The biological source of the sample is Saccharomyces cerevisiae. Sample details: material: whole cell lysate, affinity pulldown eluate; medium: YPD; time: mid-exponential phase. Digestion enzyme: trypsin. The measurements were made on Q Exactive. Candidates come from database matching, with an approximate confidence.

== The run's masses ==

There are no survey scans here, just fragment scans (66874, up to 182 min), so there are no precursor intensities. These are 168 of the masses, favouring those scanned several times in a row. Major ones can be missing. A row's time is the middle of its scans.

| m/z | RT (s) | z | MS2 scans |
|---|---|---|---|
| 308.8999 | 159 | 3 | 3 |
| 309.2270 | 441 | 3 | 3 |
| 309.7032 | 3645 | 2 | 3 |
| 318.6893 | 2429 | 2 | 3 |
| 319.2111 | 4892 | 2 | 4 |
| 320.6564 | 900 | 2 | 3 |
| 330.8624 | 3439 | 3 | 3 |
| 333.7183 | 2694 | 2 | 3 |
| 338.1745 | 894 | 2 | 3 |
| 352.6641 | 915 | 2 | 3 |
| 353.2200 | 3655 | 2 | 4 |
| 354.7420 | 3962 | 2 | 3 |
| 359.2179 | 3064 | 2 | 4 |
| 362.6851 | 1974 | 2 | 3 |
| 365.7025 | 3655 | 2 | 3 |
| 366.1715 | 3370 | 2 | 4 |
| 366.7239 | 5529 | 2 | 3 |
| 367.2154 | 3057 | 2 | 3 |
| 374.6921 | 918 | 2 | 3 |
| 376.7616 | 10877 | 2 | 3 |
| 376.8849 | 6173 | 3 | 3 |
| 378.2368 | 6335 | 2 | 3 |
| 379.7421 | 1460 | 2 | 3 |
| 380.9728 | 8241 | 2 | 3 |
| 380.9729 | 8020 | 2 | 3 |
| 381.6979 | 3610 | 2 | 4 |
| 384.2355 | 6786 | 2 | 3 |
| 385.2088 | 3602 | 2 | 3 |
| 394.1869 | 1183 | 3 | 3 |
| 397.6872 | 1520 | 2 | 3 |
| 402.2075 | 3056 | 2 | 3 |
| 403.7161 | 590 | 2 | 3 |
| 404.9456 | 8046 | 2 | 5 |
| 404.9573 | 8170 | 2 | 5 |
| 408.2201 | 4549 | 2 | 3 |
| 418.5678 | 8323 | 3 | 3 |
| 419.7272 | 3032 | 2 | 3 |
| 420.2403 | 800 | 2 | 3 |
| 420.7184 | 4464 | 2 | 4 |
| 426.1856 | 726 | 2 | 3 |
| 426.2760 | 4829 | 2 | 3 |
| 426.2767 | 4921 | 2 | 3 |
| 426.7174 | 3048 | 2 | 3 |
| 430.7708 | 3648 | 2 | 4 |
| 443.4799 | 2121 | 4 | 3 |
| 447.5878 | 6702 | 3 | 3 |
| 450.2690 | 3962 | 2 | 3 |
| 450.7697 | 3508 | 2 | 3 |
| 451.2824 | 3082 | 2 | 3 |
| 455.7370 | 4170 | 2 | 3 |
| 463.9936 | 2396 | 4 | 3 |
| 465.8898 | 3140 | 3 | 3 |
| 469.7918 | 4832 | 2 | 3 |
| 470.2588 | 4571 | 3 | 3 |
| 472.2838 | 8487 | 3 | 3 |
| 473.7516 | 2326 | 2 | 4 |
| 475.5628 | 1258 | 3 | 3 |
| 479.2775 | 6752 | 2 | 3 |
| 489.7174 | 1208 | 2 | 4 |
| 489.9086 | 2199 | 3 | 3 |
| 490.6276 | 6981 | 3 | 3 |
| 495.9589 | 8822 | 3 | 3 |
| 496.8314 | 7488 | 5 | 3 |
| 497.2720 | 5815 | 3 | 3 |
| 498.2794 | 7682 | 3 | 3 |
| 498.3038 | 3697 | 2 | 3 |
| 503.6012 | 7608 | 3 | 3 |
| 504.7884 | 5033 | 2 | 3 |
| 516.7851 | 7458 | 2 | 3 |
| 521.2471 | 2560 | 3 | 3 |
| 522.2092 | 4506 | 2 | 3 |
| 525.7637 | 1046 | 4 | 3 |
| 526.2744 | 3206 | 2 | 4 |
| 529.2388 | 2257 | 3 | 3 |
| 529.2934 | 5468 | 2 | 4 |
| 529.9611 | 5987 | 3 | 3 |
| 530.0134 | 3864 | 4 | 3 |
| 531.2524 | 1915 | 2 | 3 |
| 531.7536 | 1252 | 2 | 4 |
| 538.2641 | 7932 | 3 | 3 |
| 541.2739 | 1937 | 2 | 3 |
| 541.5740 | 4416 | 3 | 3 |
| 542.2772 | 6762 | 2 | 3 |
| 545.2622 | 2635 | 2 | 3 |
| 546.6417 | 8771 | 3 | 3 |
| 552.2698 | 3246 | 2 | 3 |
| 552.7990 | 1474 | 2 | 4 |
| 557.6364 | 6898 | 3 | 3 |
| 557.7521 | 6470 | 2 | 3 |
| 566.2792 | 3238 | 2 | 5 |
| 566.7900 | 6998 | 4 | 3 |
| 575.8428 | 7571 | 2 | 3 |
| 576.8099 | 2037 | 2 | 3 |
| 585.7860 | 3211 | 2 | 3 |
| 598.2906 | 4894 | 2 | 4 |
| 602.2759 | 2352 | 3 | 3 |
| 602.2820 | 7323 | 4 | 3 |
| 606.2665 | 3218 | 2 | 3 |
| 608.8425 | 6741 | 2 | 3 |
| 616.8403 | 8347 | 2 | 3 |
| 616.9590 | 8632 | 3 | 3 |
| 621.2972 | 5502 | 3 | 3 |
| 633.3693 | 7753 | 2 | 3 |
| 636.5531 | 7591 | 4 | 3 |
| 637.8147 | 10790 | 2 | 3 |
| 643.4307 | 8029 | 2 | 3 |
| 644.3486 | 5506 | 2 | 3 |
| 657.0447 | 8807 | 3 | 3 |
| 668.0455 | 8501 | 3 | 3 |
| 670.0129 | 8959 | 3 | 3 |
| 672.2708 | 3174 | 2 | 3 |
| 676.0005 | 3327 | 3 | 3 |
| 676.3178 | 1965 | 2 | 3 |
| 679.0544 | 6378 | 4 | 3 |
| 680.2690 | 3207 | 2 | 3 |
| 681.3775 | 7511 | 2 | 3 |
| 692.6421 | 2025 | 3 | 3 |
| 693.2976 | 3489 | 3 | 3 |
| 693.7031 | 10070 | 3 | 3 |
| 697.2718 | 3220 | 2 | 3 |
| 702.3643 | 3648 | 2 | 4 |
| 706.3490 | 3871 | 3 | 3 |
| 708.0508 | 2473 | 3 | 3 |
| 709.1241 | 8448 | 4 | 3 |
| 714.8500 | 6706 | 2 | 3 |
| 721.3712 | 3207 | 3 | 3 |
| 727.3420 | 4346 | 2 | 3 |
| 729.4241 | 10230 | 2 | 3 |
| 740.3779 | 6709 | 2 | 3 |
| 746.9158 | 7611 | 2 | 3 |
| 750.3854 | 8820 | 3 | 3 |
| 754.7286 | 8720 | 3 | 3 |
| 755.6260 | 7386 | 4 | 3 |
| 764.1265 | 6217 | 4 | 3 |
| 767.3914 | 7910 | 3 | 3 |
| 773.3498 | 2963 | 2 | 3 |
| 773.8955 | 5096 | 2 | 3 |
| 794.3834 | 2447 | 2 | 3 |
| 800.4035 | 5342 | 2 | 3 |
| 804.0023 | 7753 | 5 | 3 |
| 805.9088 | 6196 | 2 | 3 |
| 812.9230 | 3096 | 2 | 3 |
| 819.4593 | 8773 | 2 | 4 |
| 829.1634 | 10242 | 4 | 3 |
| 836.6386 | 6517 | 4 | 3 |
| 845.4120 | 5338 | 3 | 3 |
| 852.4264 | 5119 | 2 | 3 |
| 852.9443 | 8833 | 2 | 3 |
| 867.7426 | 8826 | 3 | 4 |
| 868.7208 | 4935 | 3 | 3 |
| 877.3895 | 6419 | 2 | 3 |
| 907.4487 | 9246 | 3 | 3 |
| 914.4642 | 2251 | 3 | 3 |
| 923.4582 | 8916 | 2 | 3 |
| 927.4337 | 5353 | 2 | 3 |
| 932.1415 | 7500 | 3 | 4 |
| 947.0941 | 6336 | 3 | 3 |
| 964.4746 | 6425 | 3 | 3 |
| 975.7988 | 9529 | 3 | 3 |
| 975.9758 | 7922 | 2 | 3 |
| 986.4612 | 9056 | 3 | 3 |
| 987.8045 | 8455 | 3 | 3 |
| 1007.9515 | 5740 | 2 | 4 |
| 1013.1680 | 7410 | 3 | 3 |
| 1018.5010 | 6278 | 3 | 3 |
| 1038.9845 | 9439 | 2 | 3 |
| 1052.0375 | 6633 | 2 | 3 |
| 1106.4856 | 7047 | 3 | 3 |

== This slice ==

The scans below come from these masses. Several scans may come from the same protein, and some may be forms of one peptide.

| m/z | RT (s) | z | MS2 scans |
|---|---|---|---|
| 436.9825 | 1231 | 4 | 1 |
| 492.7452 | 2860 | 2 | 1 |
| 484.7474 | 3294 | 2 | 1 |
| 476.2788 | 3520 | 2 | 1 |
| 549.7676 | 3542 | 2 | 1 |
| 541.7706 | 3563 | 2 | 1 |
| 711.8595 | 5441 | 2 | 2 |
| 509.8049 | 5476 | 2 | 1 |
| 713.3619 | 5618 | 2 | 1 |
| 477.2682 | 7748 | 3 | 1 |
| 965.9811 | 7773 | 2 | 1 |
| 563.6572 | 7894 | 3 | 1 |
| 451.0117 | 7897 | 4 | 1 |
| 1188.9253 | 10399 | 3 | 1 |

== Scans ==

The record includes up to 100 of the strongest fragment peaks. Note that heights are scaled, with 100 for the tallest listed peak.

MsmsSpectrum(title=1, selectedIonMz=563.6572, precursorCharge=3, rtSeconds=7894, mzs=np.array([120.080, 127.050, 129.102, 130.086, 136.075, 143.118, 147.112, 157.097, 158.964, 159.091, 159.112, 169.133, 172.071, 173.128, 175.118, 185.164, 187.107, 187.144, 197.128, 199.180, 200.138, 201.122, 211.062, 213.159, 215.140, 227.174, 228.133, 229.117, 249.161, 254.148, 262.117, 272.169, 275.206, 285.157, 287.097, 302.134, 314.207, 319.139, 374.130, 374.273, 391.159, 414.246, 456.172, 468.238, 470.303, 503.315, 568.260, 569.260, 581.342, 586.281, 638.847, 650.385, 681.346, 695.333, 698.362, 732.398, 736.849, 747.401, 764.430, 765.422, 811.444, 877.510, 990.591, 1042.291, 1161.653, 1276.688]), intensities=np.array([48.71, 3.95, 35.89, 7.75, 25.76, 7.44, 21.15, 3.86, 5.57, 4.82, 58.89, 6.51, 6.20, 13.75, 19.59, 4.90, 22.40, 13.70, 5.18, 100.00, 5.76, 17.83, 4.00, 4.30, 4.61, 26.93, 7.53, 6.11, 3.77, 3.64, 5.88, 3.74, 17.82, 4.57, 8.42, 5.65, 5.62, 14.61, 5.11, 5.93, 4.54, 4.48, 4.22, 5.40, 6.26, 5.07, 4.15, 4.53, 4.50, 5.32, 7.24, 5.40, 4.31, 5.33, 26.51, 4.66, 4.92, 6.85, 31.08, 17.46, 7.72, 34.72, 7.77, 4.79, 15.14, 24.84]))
Matches:
- LLSVDGNLLNFEVKK, 0.99
Protein: Nucleoporin NUP133 (NUP133, P36161)
Peak assignments:
ion	m/z
y1	147.112
y2	275.206
y3	374.273
y4	503.315
y5	650.385
y6	764.430
y7	877.510
y8	990.591
y10	1161.653
y11	1276.688
y11²⁺	638.847
b2	227.174
b3	314.207
y1-H2O	129.102
y1-NH3	130.086
y6-NH3	747.401
b7-H2O	681.346
a2	199.180
internal SV-CO	159.112
internal GN	172.071
internal LS-CO	173.128
internal SV	187.107
internal NL-CO	200.138
internal LS	201.122
internal NL	228.133
internal EV	229.117
internal NF	262.117
internal GNL	285.157
internal DGN	287.097
internal SVD	302.134
internal NFE	391.159
immonium F	120.080

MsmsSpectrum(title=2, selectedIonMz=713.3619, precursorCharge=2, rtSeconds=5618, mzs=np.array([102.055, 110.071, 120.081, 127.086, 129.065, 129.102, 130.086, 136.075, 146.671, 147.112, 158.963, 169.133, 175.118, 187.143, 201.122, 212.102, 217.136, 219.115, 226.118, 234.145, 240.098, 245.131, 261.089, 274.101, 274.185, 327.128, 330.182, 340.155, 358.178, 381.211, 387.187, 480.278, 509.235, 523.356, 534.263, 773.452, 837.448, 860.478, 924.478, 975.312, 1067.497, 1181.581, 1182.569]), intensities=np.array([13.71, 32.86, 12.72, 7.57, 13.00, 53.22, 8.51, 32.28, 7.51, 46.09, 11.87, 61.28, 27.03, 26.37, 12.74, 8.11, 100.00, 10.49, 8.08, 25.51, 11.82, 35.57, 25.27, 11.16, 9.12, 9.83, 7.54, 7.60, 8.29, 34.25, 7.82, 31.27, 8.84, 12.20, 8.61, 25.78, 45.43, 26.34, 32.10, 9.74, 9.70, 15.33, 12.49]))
Matches:
- IMEQSPM[Oxidation]IVFSK, 0.99
Protein: Monothiol glutaredoxin-7 (GRX7, P38068)
Peak assignments:
ion	m/z
y1	147.112
y2	234.145
y3	381.211
y4	480.278
y7	837.448
y8	924.478
y10	1181.581
b2	245.131
y1-H2O	129.102
y1-NH3	130.086
y7-CH4SO	773.452
y8-CH4SO	860.478
a2	217.136
internal ME	261.089
internal PM[Oxidation]I	358.178
immonium E	102.055
immonium F	120.081

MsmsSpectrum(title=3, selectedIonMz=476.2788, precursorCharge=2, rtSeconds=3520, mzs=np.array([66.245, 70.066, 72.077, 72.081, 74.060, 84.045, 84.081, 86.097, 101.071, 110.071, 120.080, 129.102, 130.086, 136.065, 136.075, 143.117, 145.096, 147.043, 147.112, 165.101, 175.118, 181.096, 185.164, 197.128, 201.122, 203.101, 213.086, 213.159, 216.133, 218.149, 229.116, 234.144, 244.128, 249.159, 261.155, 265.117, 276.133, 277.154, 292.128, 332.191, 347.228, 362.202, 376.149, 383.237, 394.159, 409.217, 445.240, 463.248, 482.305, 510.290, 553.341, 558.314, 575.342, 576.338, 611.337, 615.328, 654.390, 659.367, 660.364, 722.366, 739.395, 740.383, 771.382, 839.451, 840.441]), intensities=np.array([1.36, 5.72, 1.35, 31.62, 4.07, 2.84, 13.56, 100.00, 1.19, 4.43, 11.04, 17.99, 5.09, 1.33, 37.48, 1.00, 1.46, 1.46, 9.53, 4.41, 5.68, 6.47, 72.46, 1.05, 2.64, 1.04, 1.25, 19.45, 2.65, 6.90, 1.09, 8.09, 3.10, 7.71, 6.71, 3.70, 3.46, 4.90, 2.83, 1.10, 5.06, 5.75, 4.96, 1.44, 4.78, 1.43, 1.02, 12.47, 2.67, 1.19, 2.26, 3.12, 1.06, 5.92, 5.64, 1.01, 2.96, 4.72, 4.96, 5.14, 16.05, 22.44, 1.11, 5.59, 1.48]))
Matches:
- LVYITTNK, 0.99
Protein: Nucleoporin NUP133 (NUP133, P36161)
Peak assignments:
ion	m/z
y1	147.112
y2	261.155
y3	362.202
y4	463.248
y5	576.338
y6	739.395
b2	213.159
y1-H2O	129.102
y1-NH3	130.086
y2-NH3	244.128
y4-H2O	445.240
y6-NH3	722.366
a2	185.164
internal TT	203.101
internal YI-CO	249.159
internal YI	277.154
immonium V	72.081
immonium T	74.060
immonium K-NH3	84.081
immonium L/I	86.097
immonium Y	136.075

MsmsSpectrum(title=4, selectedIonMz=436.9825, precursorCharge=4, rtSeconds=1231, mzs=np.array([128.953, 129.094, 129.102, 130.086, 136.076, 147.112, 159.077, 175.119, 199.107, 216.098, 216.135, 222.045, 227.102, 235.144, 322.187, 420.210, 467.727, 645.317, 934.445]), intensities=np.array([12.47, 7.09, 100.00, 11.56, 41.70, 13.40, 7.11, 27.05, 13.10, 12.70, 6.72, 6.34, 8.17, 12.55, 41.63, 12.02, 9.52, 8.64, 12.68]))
Matches:
- KSQLKPEPSSDKDASK, 0.90
Protein: UBX domain-containing protein 3 (UBX3, Q12229)
Peak assignments:
ion	m/z
y1	147.112
y4	420.210
y9	934.445
y9²⁺	467.727
b2	216.135
y1-H2O	129.102
y1-NH3	130.086
y6-H2O	645.317
b2-NH3	199.107

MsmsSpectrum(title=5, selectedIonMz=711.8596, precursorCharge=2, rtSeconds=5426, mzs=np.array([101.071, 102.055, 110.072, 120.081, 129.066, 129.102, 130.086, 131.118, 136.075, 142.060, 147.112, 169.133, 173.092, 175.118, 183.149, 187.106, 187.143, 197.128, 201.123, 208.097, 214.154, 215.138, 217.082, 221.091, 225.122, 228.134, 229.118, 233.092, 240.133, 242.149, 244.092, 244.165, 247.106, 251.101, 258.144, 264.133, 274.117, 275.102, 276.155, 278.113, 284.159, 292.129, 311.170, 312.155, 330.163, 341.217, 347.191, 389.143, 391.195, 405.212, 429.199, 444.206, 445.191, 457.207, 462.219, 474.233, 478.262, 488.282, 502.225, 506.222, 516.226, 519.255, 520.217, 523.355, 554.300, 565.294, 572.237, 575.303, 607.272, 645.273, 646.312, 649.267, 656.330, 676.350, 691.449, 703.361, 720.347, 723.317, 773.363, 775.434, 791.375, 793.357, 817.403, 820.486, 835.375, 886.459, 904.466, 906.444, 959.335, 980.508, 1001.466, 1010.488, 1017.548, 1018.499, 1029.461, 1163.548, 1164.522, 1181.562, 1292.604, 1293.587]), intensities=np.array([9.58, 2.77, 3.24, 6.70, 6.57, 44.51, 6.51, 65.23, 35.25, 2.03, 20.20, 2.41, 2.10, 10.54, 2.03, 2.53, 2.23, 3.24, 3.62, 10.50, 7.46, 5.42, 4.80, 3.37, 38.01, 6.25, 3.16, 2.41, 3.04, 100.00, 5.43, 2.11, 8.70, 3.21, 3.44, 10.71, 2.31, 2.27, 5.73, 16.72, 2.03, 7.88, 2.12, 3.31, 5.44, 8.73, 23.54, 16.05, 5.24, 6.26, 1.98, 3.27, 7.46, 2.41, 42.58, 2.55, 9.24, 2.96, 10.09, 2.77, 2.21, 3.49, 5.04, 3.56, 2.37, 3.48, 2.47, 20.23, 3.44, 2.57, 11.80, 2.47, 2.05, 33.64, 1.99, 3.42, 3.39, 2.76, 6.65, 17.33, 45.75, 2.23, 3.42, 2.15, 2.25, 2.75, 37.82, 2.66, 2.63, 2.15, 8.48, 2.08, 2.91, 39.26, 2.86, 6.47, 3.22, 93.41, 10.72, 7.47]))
Matches:
- IQYNLDTIDAEK, 0.99
Protein: Nucleoporin NUP133 (NUP133, P36161)
Peak assignments:
ion	m/z
y1	147.112
y2	276.155
y3	347.191
y4	462.219
y5	575.303
y6	676.350
y7	791.375
y8	904.466
y9	1018.499
y10	1181.562
b2	242.149
b3	405.212
b4	519.255
y1-H2O	129.102
y1-NH3	130.086
y2-H2O	258.144
y3-NH3	330.163
y4-H2O	444.206
y4-NH3	445.191
y7-H2O	773.363
y9-NH3	1001.466
y10-H2O	1163.548
y11-NH3	1292.604
y11-H2O²⁺	646.312
b2-NH3	225.122
b4-NH3	502.225
a2	214.154
internal TI-CO	187.143
internal TI-H2O	197.128
internal LD-CO	201.123
internal TI	215.138
internal DT	217.082
internal NL	228.134
internal LD	229.118
internal QY-CO	264.133
internal YN	278.113
internal QY	292.129
internal YNL	391.195
internal IDAE	429.199
internal YNLD	506.222
immonium Q	101.071
immonium E	102.055
immonium Y	136.075

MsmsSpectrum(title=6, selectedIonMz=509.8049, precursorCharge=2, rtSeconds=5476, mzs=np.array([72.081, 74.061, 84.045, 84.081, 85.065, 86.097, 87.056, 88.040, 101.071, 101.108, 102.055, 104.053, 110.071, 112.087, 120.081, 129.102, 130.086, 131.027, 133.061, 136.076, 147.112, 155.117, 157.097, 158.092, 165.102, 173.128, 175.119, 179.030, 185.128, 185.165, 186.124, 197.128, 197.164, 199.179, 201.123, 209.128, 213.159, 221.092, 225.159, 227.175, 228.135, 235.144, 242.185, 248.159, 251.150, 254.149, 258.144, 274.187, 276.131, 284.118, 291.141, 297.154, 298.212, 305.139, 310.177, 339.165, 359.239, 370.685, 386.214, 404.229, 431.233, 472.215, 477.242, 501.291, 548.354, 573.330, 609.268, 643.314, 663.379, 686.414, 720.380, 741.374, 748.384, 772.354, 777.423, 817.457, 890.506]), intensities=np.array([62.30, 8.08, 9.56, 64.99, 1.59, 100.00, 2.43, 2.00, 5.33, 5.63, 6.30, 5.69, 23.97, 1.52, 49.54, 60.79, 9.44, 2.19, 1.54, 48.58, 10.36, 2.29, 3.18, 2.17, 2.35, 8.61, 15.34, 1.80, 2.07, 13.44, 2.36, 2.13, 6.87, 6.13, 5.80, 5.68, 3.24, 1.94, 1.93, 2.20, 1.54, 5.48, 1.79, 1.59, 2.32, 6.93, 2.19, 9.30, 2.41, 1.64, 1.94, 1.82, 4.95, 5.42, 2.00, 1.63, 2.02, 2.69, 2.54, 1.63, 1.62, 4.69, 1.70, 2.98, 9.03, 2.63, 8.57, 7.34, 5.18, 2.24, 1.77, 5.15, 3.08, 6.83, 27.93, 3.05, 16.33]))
Matches:
- KLNDLIFR, 0.99
Protein: Nucleoporin NUP133 (NUP133, P36161)
Peak assignments:
ion	m/z
y1	175.119
y4	548.354
y5	663.379
y6	777.423
y7	890.506
b2	242.185
y1-NH3	158.092
b2-NH3	225.159
a1	101.108
precursor-NH3²⁺	501.291
immonium K-NH3	84.081
immonium L/I	86.097
immonium N	87.056
immonium D	88.040
immonium R-NH3	112.087
immonium F	120.081

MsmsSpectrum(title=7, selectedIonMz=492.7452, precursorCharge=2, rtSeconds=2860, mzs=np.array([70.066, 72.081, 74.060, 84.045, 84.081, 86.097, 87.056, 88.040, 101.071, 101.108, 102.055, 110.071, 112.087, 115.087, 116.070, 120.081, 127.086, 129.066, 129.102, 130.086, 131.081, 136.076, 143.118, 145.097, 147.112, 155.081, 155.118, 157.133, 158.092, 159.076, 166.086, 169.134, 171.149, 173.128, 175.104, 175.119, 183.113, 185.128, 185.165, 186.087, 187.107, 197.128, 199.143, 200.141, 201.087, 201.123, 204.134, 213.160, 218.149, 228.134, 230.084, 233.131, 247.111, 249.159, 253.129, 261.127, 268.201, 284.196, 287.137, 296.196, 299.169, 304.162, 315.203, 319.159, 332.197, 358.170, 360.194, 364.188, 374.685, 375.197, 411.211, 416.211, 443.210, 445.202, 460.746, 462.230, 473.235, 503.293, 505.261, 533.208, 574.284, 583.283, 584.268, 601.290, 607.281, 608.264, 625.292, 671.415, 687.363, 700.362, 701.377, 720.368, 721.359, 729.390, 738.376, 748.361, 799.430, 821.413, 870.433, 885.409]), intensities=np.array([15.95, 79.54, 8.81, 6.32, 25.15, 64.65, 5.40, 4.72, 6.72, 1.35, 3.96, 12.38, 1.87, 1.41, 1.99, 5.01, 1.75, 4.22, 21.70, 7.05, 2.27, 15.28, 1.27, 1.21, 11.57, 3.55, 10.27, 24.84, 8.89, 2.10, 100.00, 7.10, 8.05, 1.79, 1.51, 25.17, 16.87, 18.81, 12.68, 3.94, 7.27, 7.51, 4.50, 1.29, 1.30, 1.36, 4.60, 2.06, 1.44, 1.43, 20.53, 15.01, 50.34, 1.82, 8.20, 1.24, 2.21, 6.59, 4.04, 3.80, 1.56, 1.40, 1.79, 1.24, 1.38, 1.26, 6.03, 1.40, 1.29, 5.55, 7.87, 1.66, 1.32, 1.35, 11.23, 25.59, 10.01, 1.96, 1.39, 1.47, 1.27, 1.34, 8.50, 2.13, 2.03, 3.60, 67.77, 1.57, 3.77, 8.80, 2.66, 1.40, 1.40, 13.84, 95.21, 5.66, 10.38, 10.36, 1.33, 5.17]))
Matches:
- VM[Oxidation]IYSAER, 0.99
Protein: Endoplasmic reticulum transmembrane helix translocase (SPF1, P39986)
Peak assignments:
ion	m/z
y1	175.119
y2	304.162
y3	375.197
y4	462.230
y5	625.292
y6	738.376
y7	885.409
y7²⁺	443.210
b2	247.111
b3	360.194
y1-NH3	158.092
y2-NH3	287.137
y3-NH3	358.170
y4-NH3	445.202
y5-H2O	607.281
y5-NH3	608.264
y6-H2O	720.368
y7-CH4SO	821.413
y7-CH4SO²⁺	411.211
b2-CH4SO	183.113
b3-CH4SO	296.196
a3	332.197
precursor-CH4SO²⁺	460.746
internal SA-CO	131.081
internal SA	159.076
internal AE	201.087
internal M[Oxidation]I-CO	233.131
internal M[Oxidation]I	261.127
internal IYS	364.188
immonium V	72.081
immonium E-H2O	84.045
immonium L/I	86.097
immonium E	102.055
immonium R-NH3	112.087
immonium Y	136.076
Apparently also in the isolation window: AIVVQGPDGK, 2+, precursor 492.28. Ions: y1 147.112, b2 185.128, y2 204.134, b3 284.196, y3 319.159, y4 416.211, y5 473.235, y6 601.290, y7 700.362, y8 799.430

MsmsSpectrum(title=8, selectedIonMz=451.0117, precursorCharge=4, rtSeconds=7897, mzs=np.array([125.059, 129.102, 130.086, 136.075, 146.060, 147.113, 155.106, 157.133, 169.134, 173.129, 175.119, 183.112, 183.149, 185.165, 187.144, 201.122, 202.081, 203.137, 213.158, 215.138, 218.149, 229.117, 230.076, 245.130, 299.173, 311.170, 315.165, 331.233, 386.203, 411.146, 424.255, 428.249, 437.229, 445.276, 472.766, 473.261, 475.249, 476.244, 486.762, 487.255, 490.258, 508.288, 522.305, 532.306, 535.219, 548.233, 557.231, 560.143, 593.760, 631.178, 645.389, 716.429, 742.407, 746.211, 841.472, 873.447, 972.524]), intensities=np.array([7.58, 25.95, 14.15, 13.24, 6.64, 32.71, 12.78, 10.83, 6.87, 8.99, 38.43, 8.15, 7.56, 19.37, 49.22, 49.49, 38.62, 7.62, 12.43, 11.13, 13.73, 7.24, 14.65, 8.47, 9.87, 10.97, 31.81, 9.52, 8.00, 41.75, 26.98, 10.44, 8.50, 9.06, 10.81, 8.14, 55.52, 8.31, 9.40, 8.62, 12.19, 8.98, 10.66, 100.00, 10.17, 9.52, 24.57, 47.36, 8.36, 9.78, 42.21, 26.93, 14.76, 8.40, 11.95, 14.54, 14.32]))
Matches:
- KKENELMVLALSNLAK, 0.99
Protein: Ribosome assembly protein RRB1 (RRB1, Q04225)
Peak assignments:
ion	m/z
y1	147.113
y2	218.149
y3	331.233
y4	445.276
y5	532.306
y6	645.389
y7	716.429
b2²⁺	129.102
b5²⁺	315.165
b6	742.407
b7	873.447
b7²⁺	437.229
b8	972.524
b8²⁺	486.762
y1-NH3	130.086
y2-NH3	201.122
y4-NH3	428.249
internal VL-CO	185.165
internal SN	202.081
internal VL	213.158
internal LM	245.130
internal NLA	299.173
internal ALSN	386.203

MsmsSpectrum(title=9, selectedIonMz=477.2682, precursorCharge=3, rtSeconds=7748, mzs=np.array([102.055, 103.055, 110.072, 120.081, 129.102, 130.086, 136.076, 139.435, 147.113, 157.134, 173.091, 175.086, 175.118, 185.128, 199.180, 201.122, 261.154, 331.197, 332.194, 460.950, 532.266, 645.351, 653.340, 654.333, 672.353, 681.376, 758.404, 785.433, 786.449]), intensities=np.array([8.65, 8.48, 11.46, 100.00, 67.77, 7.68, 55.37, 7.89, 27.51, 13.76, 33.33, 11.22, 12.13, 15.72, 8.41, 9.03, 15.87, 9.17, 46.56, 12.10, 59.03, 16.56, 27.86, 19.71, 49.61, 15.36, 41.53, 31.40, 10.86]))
Matches:
- KSVLEDIIAEANK, 0.99
Protein: Histone-lysine N-methyltransferase, H3 lysine-36 specific (SET2, P46995)
Peak assignments:
ion	m/z
y1	147.113
y2	261.154
y3	332.194
y5	532.266
y6	645.351
b6	672.353
b7	785.433
y1-H2O	129.102
y1-NH3	130.086
b6-H2O	654.333
immonium E	102.055

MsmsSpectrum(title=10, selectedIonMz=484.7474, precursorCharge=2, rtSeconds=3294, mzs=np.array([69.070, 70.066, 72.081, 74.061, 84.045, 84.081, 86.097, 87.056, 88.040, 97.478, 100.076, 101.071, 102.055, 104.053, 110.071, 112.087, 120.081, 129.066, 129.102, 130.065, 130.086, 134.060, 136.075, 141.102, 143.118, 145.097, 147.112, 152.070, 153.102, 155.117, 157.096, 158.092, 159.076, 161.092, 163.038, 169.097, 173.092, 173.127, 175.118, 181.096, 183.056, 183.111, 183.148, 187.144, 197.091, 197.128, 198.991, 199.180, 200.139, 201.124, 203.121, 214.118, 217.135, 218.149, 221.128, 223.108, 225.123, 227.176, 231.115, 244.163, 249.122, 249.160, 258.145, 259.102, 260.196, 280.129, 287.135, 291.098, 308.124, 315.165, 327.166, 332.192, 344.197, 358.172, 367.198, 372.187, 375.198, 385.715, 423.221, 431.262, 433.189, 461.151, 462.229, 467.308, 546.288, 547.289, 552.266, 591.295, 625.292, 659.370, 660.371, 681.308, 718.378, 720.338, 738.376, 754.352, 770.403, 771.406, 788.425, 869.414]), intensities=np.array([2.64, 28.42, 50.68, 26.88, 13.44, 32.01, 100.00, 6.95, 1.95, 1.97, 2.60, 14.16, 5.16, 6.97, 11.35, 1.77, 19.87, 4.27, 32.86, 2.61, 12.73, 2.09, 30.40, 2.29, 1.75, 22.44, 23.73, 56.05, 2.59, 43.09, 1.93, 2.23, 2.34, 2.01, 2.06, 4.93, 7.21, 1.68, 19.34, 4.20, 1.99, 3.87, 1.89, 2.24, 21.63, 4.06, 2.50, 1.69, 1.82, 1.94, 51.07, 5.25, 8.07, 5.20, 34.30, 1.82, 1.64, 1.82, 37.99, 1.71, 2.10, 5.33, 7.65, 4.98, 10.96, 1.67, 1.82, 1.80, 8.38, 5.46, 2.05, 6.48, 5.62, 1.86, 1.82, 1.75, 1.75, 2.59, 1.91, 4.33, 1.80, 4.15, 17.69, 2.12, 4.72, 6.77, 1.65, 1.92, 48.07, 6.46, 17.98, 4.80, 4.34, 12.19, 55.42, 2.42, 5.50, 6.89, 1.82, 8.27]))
Compared with scan 7, the neutral mass is about 16.00 Da lighter. Shared peaks include scan 7's y1, y3, y4, y5 and y6. Moved by the same mass: that scan's b2 to 231.115, b3 to 344.197, y7 to 869.414.
Matches:
- VMIYSAER, 0.99
Protein: Endoplasmic reticulum transmembrane helix translocase (SPF1, P39986)
Peak assignments:
ion	m/z
y1	175.118
y3	375.198
y4	462.229
y5	625.292
y6	738.376
y7	869.414
b2	231.115
b3	344.197
y1-NH3	158.092
y2-NH3	287.135
y3-NH3	358.172
y4-NH3²⁺	223.108
a2	203.121
internal SA	159.076
immonium V	72.081
immonium E-H2O	84.045
immonium L/I	86.097
immonium E	102.055
immonium M	104.053
immonium R-NH3	112.087
immonium Y	136.075

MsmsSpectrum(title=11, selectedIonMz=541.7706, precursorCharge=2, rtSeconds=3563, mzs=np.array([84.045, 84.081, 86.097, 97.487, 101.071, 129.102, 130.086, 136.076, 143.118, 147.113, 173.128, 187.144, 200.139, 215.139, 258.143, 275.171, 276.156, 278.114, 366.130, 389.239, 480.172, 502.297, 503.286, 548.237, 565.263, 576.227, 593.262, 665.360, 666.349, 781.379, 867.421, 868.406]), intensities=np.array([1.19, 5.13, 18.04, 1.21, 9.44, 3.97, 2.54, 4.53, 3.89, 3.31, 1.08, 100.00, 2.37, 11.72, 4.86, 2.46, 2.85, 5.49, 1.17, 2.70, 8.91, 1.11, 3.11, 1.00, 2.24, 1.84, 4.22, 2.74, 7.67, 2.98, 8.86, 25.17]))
Matches:
- TIRSMESMK, 0.80
Protein: Centromere DNA-binding protein complex CBF3 subunit C (CTF13, P35203), if the peptide is right
Peak assignments:
ion	m/z
y1	147.113
y7	868.406
b2	215.139
y1-H2O	129.102
y1-NH3	130.086
a2	187.144
immonium E-H2O	84.045
immonium K-NH3	84.081
immonium L/I	86.097

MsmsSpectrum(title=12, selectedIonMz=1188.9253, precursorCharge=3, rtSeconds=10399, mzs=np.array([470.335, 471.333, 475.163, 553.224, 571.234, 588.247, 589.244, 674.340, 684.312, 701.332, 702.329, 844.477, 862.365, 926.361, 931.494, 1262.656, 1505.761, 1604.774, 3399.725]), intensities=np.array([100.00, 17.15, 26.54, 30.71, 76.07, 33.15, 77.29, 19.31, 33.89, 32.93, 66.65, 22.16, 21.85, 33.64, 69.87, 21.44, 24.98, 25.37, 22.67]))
Matches:
- TAEESAIPC[Methylthio]DLILLDGSAIVNEAM[Oxidation]LSGESTPLLK picked at isotope +2, 0.60
Protein: Endoplasmic reticulum transmembrane helix translocase (SPF1, P39986), if the peptide is right
Peak assignments:
ion	m/z
y4	470.335
y8	844.477
y9	931.494
y12	1262.656
y14	1505.761
b6	589.244
b7	702.329
b6-H2O	571.234
b7-H2O	684.312
internal PC[Methylthio]DLI	588.247
internal PC[Methylthio]DLIL	701.332

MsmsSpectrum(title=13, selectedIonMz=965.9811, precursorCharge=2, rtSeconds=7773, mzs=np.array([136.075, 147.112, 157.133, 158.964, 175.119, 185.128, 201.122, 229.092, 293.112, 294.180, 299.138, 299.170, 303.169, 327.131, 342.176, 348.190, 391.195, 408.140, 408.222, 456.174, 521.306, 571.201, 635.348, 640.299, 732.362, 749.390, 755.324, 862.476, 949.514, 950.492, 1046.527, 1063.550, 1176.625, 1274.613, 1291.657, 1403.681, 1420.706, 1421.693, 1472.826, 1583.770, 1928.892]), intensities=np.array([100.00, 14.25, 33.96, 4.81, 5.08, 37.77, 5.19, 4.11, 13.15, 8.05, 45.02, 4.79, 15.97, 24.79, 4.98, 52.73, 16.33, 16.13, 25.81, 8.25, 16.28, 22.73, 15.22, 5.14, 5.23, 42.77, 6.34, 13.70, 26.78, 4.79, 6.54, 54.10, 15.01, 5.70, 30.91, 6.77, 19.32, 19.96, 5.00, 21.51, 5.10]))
Matches:
- AIYYEDINSINNLNFK, 0.99
Protein: Nucleoporin NUP133 (NUP133, P36161)
Peak assignments:
ion	m/z
y1	147.112
y2	294.180
y3	408.222
y4	521.306
y5	635.348
y6	749.390
y7	862.476
y8	949.514
y9	1063.550
y10	1176.625
y11	1291.657
y12	1420.706
y13	1583.770
b2	185.128
b3	348.190
b5	640.299
b6	755.324
y3-NH3	391.195
y6-NH3	732.362
y9-NH3	1046.527
y12-NH3	1403.681
a2	157.133
internal SI	201.122
internal NN	229.092
internal YE	293.112
internal YY-CO	299.138
internal YY	327.131
internal INN	342.176
internal YED	408.140
internal YYE	456.174
internal YYED	571.201
immonium Y	136.075

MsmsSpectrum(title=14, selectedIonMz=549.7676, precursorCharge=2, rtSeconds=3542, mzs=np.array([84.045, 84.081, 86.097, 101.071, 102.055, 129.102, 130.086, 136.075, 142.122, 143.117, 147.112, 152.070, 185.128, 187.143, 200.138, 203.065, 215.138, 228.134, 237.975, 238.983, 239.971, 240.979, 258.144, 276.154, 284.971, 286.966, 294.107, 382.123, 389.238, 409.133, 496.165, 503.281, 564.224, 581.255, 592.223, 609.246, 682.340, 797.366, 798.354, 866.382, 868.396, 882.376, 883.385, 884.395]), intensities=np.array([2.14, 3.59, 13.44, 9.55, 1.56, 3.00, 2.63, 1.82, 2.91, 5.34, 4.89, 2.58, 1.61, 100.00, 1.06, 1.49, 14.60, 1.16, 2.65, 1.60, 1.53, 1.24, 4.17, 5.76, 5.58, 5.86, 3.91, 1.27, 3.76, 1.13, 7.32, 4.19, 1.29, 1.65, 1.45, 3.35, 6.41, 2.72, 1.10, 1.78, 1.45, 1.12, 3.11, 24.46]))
Matches:
- TIRSM[Oxidation]ESMK, 0.50
- TIRSMESM[Oxidation]K, 0.35
Protein: Centromere DNA-binding protein complex CBF3 subunit C (CTF13, P35203)
Peak assignments, taking the likeliest candidate:
ion	m/z
y1	147.112
y7	884.395
b2	215.138
y1-H2O	129.102
y1-NH3	130.086
y7-H2O	866.382
a2	187.143
immonium E-H2O	84.045
immonium K-NH3	84.081
immonium L/I	86.097
immonium E	102.055

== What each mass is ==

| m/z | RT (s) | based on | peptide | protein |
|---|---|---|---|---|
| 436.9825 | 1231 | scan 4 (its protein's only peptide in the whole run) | KSQLKPEPSSDKDASK | UBX3 (rests on one peptide) |
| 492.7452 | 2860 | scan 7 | VM[Oxidation]IYSAER | SPF1 |
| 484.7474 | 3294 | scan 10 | VMIYSAER | SPF1 |
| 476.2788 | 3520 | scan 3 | LVYITTNK | NUP133 |
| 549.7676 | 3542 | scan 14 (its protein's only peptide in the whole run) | TIRSM[Oxidation]ESMK (site uncertain) | CTF13 (rests on one peptide) |
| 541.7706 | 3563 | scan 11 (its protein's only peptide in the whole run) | TIRSMESMK (uncertain) | CTF13, if the peptide is right (rests on one peptide) |
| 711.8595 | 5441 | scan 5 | IQYNLDTIDAEK | NUP133 |
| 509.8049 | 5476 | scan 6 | KLNDLIFR | NUP133 |
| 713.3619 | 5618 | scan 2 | IMEQSPM[Oxidation]IVFSK | GRX7 |
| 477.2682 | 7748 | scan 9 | KSVLEDIIAEANK | SET2 |
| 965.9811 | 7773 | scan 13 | AIYYEDINSINNLNFK | NUP133 |
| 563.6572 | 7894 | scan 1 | LLSVDGNLLNFEVKK | NUP133 |
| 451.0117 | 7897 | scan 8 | KKENELMVLALSNLAK | RRB1 |
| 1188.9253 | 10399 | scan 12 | TAEESAIPC[Methylthio]DLILLDGSAIVNEAM[Oxidation]LSGESTPLLK picked at isotope +2 (uncertain) | SPF1, if the peptide is right |

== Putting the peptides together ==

- Scans 1, 3, 5, 6 and 13: 5 peptides of Nucleoporin NUP133 (NUP133, P36161). These scans cover residues 172-187, 282-289, 856-863, 947-958 and 1021-1035 of its 1157 residues.